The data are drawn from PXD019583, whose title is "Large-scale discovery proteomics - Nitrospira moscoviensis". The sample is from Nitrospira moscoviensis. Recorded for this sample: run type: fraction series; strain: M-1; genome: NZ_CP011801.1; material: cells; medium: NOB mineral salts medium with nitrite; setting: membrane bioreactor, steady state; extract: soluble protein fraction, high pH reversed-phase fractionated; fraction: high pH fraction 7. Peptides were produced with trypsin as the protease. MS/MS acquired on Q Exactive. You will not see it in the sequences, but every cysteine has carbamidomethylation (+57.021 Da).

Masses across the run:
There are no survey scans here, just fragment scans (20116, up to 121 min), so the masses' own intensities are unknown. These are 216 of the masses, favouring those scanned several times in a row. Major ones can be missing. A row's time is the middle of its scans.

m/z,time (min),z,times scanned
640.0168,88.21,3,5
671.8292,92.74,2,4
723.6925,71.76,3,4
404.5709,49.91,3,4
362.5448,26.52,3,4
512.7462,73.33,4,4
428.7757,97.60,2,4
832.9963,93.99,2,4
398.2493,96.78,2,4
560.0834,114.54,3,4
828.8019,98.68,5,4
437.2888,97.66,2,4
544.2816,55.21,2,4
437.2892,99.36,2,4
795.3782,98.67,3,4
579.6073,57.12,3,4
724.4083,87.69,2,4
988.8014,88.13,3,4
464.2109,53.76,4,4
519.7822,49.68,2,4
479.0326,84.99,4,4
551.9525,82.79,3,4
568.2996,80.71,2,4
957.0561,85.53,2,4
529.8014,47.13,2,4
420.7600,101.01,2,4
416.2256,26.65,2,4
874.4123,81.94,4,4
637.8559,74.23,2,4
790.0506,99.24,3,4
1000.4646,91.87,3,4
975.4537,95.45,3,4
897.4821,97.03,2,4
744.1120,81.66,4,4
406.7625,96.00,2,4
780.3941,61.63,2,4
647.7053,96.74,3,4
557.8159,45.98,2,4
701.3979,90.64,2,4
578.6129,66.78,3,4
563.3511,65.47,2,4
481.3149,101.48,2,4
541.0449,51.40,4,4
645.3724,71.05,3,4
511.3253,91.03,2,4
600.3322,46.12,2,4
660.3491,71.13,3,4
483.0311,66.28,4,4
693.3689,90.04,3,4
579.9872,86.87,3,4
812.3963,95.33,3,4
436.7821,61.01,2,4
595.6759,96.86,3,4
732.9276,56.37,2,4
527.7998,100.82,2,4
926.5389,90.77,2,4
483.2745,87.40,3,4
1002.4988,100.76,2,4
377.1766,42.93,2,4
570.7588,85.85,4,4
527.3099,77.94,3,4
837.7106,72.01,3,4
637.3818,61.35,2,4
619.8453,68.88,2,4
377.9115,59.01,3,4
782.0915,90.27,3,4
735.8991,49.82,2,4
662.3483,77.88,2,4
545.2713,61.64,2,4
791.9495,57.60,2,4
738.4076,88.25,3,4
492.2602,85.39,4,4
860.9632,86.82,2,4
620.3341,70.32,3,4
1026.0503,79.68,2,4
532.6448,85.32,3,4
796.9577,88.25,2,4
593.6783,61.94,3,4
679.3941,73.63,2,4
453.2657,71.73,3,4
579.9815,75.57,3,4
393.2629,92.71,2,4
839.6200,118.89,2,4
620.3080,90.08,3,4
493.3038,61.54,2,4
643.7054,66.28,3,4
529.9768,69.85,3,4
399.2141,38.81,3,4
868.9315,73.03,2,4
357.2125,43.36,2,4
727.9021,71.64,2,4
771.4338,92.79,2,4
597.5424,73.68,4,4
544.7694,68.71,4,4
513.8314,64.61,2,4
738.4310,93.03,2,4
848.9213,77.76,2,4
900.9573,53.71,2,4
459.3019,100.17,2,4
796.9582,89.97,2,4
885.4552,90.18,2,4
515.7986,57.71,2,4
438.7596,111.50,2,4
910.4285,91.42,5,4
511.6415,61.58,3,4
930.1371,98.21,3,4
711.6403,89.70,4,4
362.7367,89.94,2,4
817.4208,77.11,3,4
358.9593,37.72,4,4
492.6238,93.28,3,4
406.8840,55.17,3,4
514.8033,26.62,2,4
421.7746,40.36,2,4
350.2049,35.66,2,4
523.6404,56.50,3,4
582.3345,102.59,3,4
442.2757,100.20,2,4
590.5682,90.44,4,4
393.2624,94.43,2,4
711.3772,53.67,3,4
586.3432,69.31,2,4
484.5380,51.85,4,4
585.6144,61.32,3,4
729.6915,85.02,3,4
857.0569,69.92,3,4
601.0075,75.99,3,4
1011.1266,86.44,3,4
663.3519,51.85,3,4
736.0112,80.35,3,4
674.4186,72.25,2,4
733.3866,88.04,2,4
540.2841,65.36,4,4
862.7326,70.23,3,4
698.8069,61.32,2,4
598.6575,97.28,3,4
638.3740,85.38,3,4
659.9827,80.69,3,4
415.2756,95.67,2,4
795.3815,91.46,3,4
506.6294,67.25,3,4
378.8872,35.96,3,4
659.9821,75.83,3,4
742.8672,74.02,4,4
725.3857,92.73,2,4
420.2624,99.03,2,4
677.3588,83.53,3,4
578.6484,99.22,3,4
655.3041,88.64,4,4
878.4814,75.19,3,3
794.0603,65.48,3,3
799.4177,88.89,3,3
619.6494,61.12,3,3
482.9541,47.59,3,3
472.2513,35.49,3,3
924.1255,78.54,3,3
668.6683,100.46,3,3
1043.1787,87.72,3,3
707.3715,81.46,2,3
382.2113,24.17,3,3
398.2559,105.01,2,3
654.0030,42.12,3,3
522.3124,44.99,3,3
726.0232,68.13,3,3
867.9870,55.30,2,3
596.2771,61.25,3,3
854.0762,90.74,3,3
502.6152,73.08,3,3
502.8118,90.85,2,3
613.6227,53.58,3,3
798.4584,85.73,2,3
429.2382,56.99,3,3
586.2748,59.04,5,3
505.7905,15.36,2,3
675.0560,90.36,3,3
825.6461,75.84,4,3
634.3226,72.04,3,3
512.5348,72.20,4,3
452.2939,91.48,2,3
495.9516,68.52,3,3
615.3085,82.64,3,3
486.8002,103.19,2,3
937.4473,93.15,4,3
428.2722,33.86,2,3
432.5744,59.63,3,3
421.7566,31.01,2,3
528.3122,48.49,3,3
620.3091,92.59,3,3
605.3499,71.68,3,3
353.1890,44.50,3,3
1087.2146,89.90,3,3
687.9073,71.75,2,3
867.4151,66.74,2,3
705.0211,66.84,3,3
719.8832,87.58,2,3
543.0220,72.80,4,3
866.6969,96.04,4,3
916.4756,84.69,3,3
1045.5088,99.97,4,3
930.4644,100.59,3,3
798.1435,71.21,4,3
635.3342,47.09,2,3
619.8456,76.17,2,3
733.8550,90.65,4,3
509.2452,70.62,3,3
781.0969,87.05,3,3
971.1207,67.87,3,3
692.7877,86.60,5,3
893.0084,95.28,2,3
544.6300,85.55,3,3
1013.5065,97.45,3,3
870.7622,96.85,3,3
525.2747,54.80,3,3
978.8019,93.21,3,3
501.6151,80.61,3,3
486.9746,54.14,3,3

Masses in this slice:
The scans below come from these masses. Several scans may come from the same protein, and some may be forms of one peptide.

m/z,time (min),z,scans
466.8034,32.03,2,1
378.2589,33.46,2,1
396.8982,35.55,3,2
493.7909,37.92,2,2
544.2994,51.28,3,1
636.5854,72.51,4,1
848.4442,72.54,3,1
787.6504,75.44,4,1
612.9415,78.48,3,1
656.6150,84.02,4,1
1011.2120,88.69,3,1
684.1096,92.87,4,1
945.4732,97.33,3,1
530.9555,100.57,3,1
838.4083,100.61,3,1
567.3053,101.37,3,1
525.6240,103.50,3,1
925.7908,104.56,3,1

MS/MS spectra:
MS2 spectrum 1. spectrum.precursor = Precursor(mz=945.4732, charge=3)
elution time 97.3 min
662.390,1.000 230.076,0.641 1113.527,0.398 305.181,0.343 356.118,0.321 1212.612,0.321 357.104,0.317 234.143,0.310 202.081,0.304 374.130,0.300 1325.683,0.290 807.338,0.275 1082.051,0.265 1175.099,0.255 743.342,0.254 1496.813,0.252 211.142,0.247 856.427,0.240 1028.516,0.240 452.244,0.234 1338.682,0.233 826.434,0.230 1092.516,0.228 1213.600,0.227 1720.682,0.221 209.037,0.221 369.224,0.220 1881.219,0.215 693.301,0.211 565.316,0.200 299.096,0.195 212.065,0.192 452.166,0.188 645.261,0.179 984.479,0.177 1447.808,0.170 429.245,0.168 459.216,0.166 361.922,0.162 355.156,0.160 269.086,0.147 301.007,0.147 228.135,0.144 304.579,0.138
Putative IDs:
- DNSGLNASSVLSGHGILVCQYPLFASK (good, 90%)
Annotation: {"662.390": "y6", "230.076": "b2", "1113.527": "y9", "305.181": "y3", "356.118": "b4-H2O", "1212.612": "y10", "357.104": "b4-NH3", "234.143": "y2", "202.081": "a2", "374.130": "b4", "1325.683": "y11", "1082.051": "y20(2+)", "211.142": "int PL", "452.244": "y4", "299.096": "b3-H2O", "212.065": "b2-H2O", "429.245": "int PLFA", "228.135": "int LN"}

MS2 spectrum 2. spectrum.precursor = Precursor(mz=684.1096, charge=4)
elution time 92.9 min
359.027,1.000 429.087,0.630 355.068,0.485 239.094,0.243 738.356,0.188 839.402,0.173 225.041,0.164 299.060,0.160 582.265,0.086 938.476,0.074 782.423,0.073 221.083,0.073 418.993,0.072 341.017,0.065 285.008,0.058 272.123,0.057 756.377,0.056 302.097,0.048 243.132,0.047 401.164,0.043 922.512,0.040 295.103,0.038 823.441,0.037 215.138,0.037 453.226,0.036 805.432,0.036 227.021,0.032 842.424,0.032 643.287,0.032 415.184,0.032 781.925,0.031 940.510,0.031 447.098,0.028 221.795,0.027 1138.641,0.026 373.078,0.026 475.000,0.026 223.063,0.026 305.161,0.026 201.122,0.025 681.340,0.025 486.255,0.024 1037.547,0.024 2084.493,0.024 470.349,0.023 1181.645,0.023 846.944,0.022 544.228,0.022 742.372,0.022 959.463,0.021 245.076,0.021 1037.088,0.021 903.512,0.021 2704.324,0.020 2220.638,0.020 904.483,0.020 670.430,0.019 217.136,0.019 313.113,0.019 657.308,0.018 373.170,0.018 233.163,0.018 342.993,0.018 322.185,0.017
Putative IDs:
- VGDEIEIVGLRPTQSTVVTGVEMFR isolated at M+1 (good, 90%)
Annotation: {"738.356": "y6", "839.402": "y7", "582.265": "y4", "938.476": "y8", "272.123": "b3", "756.377": "b7", "401.164": "b4", "453.226": "y3", "643.287": "b6", "305.161": "y2-NH3", "681.340": "y5", "1037.547": "y9", "1181.645": "b11", "373.170": "a4", "322.185": "y2"}

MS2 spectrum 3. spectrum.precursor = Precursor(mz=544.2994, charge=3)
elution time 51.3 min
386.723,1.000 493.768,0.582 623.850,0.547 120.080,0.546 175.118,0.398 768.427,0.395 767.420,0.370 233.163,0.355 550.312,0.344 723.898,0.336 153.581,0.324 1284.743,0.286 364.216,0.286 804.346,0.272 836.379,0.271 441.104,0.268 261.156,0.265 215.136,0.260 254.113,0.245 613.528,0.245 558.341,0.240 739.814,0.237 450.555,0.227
Putative IDs:
- PSSIFIVDSSPAVRR (firm, 99%)
Annotation: {"386.723": "y7(2+)", "493.768": "y9(2+)", "623.850": "y11(2+)", "120.080": "immonium F", "175.118": "y1", "767.420": "y14(2+)", "233.163": "int IF-CO", "550.312": "y10(2+)", "723.898": "y13(2+)", "261.156": "int IF", "254.113": "b3-H2O"}

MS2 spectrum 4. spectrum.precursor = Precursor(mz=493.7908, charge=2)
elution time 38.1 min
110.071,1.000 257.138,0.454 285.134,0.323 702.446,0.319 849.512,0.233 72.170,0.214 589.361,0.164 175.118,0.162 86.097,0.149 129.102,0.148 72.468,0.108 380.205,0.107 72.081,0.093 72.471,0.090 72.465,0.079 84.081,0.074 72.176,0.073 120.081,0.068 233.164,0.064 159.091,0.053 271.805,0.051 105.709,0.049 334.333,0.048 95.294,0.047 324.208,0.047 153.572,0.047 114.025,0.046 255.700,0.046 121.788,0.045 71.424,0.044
Putative IDs:
- HFILLTSR (firm, 99%)
Annotation: {"110.071": "immonium H", "257.138": "a2", "285.134": "b2", "702.446": "y6", "849.512": "y7", "589.361": "y5", "175.118": "y1", "86.097": "immonium L/I", "380.205": "b3-H2O", "120.081": "immonium F"}

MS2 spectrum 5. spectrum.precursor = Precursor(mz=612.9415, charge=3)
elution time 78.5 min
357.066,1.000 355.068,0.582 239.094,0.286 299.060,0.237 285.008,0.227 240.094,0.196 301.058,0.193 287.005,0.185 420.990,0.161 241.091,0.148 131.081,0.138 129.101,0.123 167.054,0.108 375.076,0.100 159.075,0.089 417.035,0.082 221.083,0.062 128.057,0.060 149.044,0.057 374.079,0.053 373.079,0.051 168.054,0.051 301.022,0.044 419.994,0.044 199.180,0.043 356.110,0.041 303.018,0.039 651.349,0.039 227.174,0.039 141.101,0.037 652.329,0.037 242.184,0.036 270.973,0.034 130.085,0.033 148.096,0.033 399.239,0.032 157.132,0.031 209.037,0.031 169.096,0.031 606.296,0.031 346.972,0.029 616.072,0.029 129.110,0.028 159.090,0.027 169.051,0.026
Putative IDs: unknown

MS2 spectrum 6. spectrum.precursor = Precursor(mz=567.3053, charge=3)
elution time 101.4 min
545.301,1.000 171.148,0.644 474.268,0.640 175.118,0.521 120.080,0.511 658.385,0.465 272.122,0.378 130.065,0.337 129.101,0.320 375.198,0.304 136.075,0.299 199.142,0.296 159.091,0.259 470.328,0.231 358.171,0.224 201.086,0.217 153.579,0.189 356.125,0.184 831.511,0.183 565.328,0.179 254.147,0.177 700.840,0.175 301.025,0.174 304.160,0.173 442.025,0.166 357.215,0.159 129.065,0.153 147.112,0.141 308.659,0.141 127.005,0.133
Putative IDs:
- VVGVDLAEQMLAVAER (good, 90%)
Annotation: {"545.301": "y5", "171.148": "a2", "474.268": "y4", "175.118": "y1", "658.385": "y6", "272.122": "int GVD", "375.198": "y3", "199.142": "b2", "358.171": "y3-NH3", "201.086": "int AE", "565.328": "b6-H2O", "304.160": "y2"}

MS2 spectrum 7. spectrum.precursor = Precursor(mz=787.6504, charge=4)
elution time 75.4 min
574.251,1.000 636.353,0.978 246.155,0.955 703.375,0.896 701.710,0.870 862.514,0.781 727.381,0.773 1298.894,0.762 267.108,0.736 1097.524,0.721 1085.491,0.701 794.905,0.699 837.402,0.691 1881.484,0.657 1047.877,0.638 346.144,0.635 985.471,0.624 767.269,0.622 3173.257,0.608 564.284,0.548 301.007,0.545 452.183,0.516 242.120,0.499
Putative IDs:
- HESAEHAGTGLGLSIVHQIIQEHAGTVEAR (tentative, 60%)
Annotation: {"574.251": "b12(2+)", "246.155": "y2", "703.375": "y7", "267.108": "b2", "1097.524": "y10", "794.905": "y14(2+)", "346.144": "b6(2+)"}

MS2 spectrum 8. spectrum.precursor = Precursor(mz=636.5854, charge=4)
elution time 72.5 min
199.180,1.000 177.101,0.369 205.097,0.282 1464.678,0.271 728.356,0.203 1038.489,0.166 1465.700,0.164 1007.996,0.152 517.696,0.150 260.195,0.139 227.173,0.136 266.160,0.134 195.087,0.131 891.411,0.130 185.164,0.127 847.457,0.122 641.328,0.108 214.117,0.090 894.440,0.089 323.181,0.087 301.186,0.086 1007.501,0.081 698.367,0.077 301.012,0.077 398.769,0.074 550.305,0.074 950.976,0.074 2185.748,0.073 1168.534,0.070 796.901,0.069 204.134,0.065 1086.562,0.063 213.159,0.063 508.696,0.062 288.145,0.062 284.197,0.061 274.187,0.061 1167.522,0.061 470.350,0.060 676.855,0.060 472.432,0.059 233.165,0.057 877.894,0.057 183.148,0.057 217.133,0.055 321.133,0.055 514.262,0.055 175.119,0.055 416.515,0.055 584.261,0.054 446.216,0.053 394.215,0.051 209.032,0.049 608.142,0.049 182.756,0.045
Putative IDs:
- LIGFVNLGHKPSLEFYSHDELK (firm, 99%)
Annotation: {"199.180": "a2", "177.101": "int GF-CO", "205.097": "int GF", "1464.678": "y12", "728.356": "y6", "1038.489": "y8", "1007.996": "y17(2+) 13C", "260.195": "y2", "227.173": "b2", "266.160": "int HK", "195.087": "int GH", "891.411": "y7", "641.328": "y5", "214.117": "int VN", "323.181": "int GHK", "1007.501": "y17(2+)", "1168.534": "y9 13C", "796.901": "y13(2+)", "284.197": "b3", "1167.522": "y9", "584.261": "y9(2+)", "446.216": "y7(2+)"}

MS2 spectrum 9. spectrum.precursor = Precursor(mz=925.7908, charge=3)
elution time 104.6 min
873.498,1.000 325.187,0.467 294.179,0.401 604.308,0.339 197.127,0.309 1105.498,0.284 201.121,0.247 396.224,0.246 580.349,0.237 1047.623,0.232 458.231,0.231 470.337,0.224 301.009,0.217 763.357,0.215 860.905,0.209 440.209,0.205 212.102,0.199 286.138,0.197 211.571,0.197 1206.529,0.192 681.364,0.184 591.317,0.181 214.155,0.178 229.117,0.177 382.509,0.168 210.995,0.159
Putative IDs:
- TAGEVYAALPVQAAINTWGEEFYFK (good, 90%)
Annotation: {"325.187": "int PVQ", "294.179": "y2", "604.308": "y4", "1105.498": "y8", "396.224": "int PVQA", "458.231": "b5", "763.357": "b8", "440.209": "b5-H2O", "212.102": "b3-H2O", "286.138": "int GEV", "1206.529": "y9"}

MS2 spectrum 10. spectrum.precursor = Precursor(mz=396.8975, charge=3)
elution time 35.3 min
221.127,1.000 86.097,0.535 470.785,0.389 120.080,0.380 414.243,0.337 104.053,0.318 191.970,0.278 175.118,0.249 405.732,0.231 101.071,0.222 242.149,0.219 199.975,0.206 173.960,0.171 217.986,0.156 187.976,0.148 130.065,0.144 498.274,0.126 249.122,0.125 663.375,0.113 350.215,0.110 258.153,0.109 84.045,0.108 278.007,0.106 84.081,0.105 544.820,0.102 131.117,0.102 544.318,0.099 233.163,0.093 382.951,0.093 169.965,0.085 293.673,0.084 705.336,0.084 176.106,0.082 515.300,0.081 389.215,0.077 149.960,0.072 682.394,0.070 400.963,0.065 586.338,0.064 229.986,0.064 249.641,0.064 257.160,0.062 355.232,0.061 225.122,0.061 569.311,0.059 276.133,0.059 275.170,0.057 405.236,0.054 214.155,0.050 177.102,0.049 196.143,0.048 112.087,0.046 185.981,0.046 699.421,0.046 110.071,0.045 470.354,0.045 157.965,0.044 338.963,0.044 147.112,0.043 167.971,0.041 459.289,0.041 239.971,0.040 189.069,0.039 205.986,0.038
Putative IDs:
- TFIQLAPSRR (firm, 99%)
Annotation: {"221.127": "a2", "86.097": "immonium L/I", "470.785": "y8(2+)", "120.080": "immonium F", "414.243": "y7(2+)", "175.118": "y1", "405.732": "y7-NH3(2+)", "101.071": "immonium Q", "242.149": "int IQ", "498.274": "y4-NH3", "249.122": "b2", "350.215": "y6(2+)", "258.153": "y4(2+)", "84.045": "immonium Q-NH3", "544.820": "y9(2+) 13C", "544.318": "y9(2+)", "293.673": "y5(2+)", "515.300": "y4", "389.215": "int FIQ", "682.394": "y6-NH3", "586.338": "y5", "249.641": "y4-NH3(2+)", "355.232": "int IQL", "569.311": "y5-NH3", "405.236": "y7-H2O(2+)", "214.155": "int IQ-CO", "112.087": "immonium R-NH3", "699.421": "y6"}

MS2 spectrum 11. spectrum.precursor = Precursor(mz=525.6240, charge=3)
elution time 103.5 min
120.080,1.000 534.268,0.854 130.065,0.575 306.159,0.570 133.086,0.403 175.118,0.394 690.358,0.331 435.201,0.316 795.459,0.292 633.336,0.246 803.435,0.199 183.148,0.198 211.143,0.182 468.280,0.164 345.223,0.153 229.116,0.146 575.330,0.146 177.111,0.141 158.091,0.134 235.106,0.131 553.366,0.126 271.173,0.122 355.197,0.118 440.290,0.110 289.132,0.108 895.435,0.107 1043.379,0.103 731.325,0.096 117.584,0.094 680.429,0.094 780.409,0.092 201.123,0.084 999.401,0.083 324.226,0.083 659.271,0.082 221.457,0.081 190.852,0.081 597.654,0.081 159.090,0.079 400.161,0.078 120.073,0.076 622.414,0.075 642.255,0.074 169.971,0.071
Putative IDs:
- LPISGLVDFVVEMR (firm, 99%)
Annotation: {"120.080": "immonium F", "534.268": "y4", "306.159": "y2", "175.118": "y1", "435.201": "y3", "795.459": "b8", "633.336": "y5", "183.148": "a2", "211.143": "b2", "468.280": "b5", "229.116": "int VE", "158.091": "y1-NH3", "355.197": "int PISG", "289.132": "y2-NH3", "895.435": "y7", "680.429": "b7", "780.409": "y6", "201.123": "int IS", "324.226": "b3"}

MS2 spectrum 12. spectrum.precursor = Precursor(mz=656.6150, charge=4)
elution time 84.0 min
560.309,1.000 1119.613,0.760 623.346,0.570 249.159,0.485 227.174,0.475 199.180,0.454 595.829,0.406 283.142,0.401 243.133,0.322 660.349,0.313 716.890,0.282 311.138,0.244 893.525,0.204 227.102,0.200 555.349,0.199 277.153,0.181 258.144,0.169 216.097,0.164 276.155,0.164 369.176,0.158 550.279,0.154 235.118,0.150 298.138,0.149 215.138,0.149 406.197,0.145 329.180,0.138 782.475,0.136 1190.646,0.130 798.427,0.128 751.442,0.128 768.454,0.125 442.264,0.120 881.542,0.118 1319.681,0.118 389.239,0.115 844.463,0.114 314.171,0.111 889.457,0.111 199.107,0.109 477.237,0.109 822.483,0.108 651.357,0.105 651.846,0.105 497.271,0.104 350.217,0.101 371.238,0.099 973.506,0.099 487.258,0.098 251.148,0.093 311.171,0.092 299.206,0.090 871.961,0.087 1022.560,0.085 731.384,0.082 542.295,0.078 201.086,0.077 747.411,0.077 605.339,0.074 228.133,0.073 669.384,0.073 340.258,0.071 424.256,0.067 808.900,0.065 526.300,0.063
Putative IDs:
- ILISQLGGVFYIEAPEAAKPHIEK (firm, 99%)
Annotation: {"560.309": "y10(2+)", "1119.613": "y10", "623.346": "y5", "249.159": "int YI-CO", "227.174": "b2", "199.180": "a2", "595.829": "y11(2+)", "283.142": "int FY-CO", "243.133": "int IE", "660.349": "y12(2+)", "716.890": "y13(2+)", "311.138": "int FY", "893.525": "y8", "227.102": "int PE", "555.349": "b5", "277.153": "int YI", "258.144": "y2-H2O", "216.097": "int SQ", "276.155": "y2", "369.176": "int APEA", "235.118": "int PH", "298.138": "int EAP", "215.138": "int IE-CO", "406.197": "int YIE", "329.180": "int ISQ", "782.475": "b8", "1190.646": "y11", "798.427": "y14(2+)", "751.442": "y6", "442.264": "int LISQ", "881.542": "b9", "1319.681": "y12", "389.239": "y3", "314.171": "int IEA", "199.107": "int PE-CO", "822.483": "y7", "497.271": "int PEAAK", "251.148": "int HI", "311.171": "int ISQ-H2O", "871.961": "y15(2+)", "1022.560": "y9", "201.086": "int EA", "605.339": "y5-H2O", "228.133": "int LGG", "340.258": "b3", "526.300": "y4"}

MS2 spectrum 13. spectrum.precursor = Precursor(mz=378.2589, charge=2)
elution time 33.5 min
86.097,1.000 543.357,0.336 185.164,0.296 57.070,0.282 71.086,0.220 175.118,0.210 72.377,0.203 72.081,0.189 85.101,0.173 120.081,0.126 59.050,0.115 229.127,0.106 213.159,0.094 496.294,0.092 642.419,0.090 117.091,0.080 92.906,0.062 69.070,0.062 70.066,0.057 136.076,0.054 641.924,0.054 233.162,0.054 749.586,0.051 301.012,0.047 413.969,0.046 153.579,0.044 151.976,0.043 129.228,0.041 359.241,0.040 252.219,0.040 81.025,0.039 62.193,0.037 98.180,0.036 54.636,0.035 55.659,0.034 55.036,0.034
Putative IDs:
- IVALIAR (good, 95%)
Annotation: {"86.097": "immonium L/I", "543.357": "y5", "185.164": "a2", "175.118": "y1", "72.081": "immonium V", "229.127": "y2-NH3", "213.159": "b2", "642.419": "y6", "359.241": "y3"}

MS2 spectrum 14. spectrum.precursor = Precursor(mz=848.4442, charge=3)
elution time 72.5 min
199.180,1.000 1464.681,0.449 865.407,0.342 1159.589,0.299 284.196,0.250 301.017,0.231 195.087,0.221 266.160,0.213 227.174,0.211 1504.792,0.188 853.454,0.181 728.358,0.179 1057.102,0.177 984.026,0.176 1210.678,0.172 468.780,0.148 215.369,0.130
Same neutral mass as scan 8, in a different charge state and at about the same time. Recurring here: scan 8's b2, b3, y6 and y12.
Putative IDs:
- LIGFVNLGHKPSLEFYSHDELK (tentative, 60%)
Annotation: {"199.180": "a2", "1464.681": "y12", "284.196": "b3", "195.087": "int GH", "266.160": "int HK", "227.174": "b2", "728.358": "y6"}

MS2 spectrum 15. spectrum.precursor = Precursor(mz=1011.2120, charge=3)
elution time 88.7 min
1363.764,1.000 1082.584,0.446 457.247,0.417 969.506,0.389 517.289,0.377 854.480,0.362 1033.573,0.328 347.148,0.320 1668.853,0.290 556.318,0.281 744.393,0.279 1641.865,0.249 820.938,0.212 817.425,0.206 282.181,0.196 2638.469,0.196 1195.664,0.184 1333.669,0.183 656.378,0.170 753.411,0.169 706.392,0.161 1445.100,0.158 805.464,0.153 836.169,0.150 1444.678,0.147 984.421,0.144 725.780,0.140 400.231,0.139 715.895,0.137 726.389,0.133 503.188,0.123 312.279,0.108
Putative IDs:
- LREGLHVLDLGSGTGYPALLDAQVVGPAGR (good, 90%)
Annotation: {"1363.764": "y14", "1082.584": "y11", "457.247": "y5", "969.506": "y10", "517.289": "b9(2+)", "854.480": "y9", "1033.573": "b9", "1668.853": "b16", "556.318": "y6", "744.393": "b15-H2O(2+)", "282.181": "int PAL", "1195.664": "y12", "753.411": "b15(2+)", "706.392": "b6", "805.464": "b7", "400.231": "y4", "715.895": "b14-H2O(2+)"}

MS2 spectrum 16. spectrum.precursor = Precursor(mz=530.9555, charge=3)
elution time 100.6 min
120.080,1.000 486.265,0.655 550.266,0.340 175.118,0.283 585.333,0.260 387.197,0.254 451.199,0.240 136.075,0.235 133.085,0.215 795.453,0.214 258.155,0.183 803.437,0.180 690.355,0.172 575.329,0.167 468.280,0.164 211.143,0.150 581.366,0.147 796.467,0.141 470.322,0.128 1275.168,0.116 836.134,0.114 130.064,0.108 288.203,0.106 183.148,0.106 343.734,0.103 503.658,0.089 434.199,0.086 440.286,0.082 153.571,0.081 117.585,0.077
Relative to scan 11, this peptide measures about 15.99 Da heavier. Shared peaks include scan 11's b2, b5, b8 and y1. Moved by the same mass: scan 11's y3 to 451.199, y4 to 550.266.
Putative IDs:
- LPISGLVDFVVEM[Oxidation]R (firm, 99%)
Annotation: {"120.080": "immonium F", "486.265": "y4-CH4SO", "550.266": "y4", "175.118": "y1", "585.333": "y5-CH4SO", "387.197": "y3-CH4SO", "451.199": "y3", "795.453": "b8", "258.155": "y2-CH4SO", "468.280": "b5", "211.143": "b2", "581.366": "b6", "183.148": "a2", "440.286": "a5"}

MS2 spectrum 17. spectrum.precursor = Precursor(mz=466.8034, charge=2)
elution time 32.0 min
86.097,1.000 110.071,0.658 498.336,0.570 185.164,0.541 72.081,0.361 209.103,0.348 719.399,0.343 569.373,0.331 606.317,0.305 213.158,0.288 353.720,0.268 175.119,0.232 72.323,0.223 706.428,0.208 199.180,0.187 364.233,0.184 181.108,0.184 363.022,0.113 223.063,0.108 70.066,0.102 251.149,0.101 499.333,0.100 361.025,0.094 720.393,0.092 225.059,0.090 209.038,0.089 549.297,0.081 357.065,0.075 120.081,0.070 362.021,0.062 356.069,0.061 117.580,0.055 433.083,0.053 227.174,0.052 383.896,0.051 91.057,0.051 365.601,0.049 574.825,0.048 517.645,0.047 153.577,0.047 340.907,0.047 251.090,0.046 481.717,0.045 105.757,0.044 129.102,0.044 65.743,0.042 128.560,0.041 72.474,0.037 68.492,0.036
Putative IDs:
- ILHAPILR (good, 95%)
Annotation: {"86.097": "immonium L/I", "110.071": "immonium H", "498.336": "y4", "209.103": "int HA", "569.373": "y5", "353.720": "y6(2+)", "175.119": "y1", "706.428": "y6", "199.180": "a2", "364.233": "b3", "181.108": "int HA-CO", "70.066": "immonium P", "251.149": "int LH", "227.174": "b2"}

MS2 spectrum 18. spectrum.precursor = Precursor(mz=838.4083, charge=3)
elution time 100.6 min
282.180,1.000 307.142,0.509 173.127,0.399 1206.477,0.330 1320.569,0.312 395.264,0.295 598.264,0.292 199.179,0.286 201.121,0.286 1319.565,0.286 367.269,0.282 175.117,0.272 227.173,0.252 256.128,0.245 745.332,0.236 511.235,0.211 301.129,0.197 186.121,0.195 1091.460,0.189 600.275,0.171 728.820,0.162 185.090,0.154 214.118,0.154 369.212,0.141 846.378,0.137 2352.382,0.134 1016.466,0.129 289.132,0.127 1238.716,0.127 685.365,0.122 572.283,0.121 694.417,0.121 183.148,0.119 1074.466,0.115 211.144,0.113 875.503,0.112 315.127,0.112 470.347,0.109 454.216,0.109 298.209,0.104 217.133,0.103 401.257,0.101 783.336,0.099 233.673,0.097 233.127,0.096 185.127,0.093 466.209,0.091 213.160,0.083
Putative IDs:
- ISPALIIADYHLDNMTFSGFCK (firm, 99%)
Annotation: {"282.180": "int PAL", "307.142": "y2", "173.127": "a2", "1206.477": "y10", "1320.569": "y11 13C", "395.264": "int PALI", "598.264": "y5", "201.121": "b2", "1319.565": "y11", "256.128": "int SPA", "745.332": "y6", "511.235": "y4", "1091.460": "y9", "728.820": "y12(2+)", "369.212": "b4", "846.378": "y7", "1016.466": "y17(2+)", "289.132": "y2-H2O", "454.216": "y3", "298.209": "int ALI"}

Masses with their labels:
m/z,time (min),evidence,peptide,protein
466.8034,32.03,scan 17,ILHAPILR,fmt
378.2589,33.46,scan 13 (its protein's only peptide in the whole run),IVALIAR,Transport permease protein (A0A0K2GGH2) (rests on one peptide)
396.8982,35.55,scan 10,TFIQLAPSRR,histidine kinase (A0A0K2GAB1)
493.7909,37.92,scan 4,HFILLTSR,Uncharacterized protein (A0A0K2GH91)
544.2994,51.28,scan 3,PSSIFIVDSSPAVRR,"Putative Response regulator, CheY like (Modular protein) (A0A0K2GE55)"
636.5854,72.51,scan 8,LIGFVNLGHKPSLEFYSHDELK,histidine kinase (A0A0K2GAB1)
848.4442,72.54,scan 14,LIGFVNLGHKPSLEFYSHDELK (uncertain),"histidine kinase (A0A0K2GAB1), if the peptide is right"
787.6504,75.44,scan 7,HESAEHAGTGLGLSIVHQIIQEHAGTVEAR (uncertain),"histidine kinase (A0A0K2GAB1), if the peptide is right"
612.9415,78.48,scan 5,no label,-
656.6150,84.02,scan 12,ILISQLGGVFYIEAPEAAKPHIEK,Uncharacterized protein (A0A0K2GD74)
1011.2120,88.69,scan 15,LREGLHVLDLGSGTGYPALLDAQVVGPAGR,Putative Ubiquinone/menaquinone biosynthesis methyltransferase UbiE (A0A0K2GHU6)
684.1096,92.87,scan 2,VGDEIEIVGLRPTQSTVVTGVEMFR isolated at M+1,tufB
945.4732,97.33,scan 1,DNSGLNASSVLSGHGILVCQYPLFASK,Uncharacterized protein (A0A0K2GH91)
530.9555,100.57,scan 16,LPISGLVDFVVEM[Oxidation]R,Uncharacterized protein (A0A0K2GD74)
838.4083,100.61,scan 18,ISPALIIADYHLDNMTFSGFCK,"Putative Response regulator, CheY like (Modular protein) (A0A0K2GE55)"
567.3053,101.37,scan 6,VVGVDLAEQMLAVAER,Putative Ubiquinone/menaquinone biosynthesis methyltransferase UbiE (A0A0K2GHU6)
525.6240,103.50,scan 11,LPISGLVDFVVEMR,Uncharacterized protein (A0A0K2GD74)
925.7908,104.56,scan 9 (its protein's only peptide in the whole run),TAGEVYAALPVQAAINTWGEEFYFK,Cyclophilin TM1367-like domain-containing protein (A0A0K2GAA9) (rests on one peptide)

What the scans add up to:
- Scans 1 and 4: 2 peptides of Uncharacterized protein (NITMOv2_3585, A0A0K2GH91). These scans cover residues 51-77 and 142-149 of its 191 residues.
- Scans 3 and 18: 2 peptides of Putative Response regulator, CheY like (Modular protein) (NITMOv2_2469, A0A0K2GE55). These scans cover residues 2-16 and 45-66 of its 382 residues.
- Scans 6 and 15: 2 peptides of Putative Ubiquinone/menaquinone biosynthesis methyltransferase UbiE (NITMOv2_4119, A0A0K2GHU6). These scans cover residues 49-94 of its 286 residues.
- Scans 8 and 10: 2 peptides of histidine kinase (NITMOv2_1387, A0A0K2GAB1). These scans cover residues 427-448 and 506-515 of its 747 residues. Scans 7 and 14 may belong here too.
- Scans 11, 12 and 16: 2 peptides of Uncharacterized protein (NITMOv2_2404, A0A0K2GD74). These scans cover residues 43-80 of its 109 residues.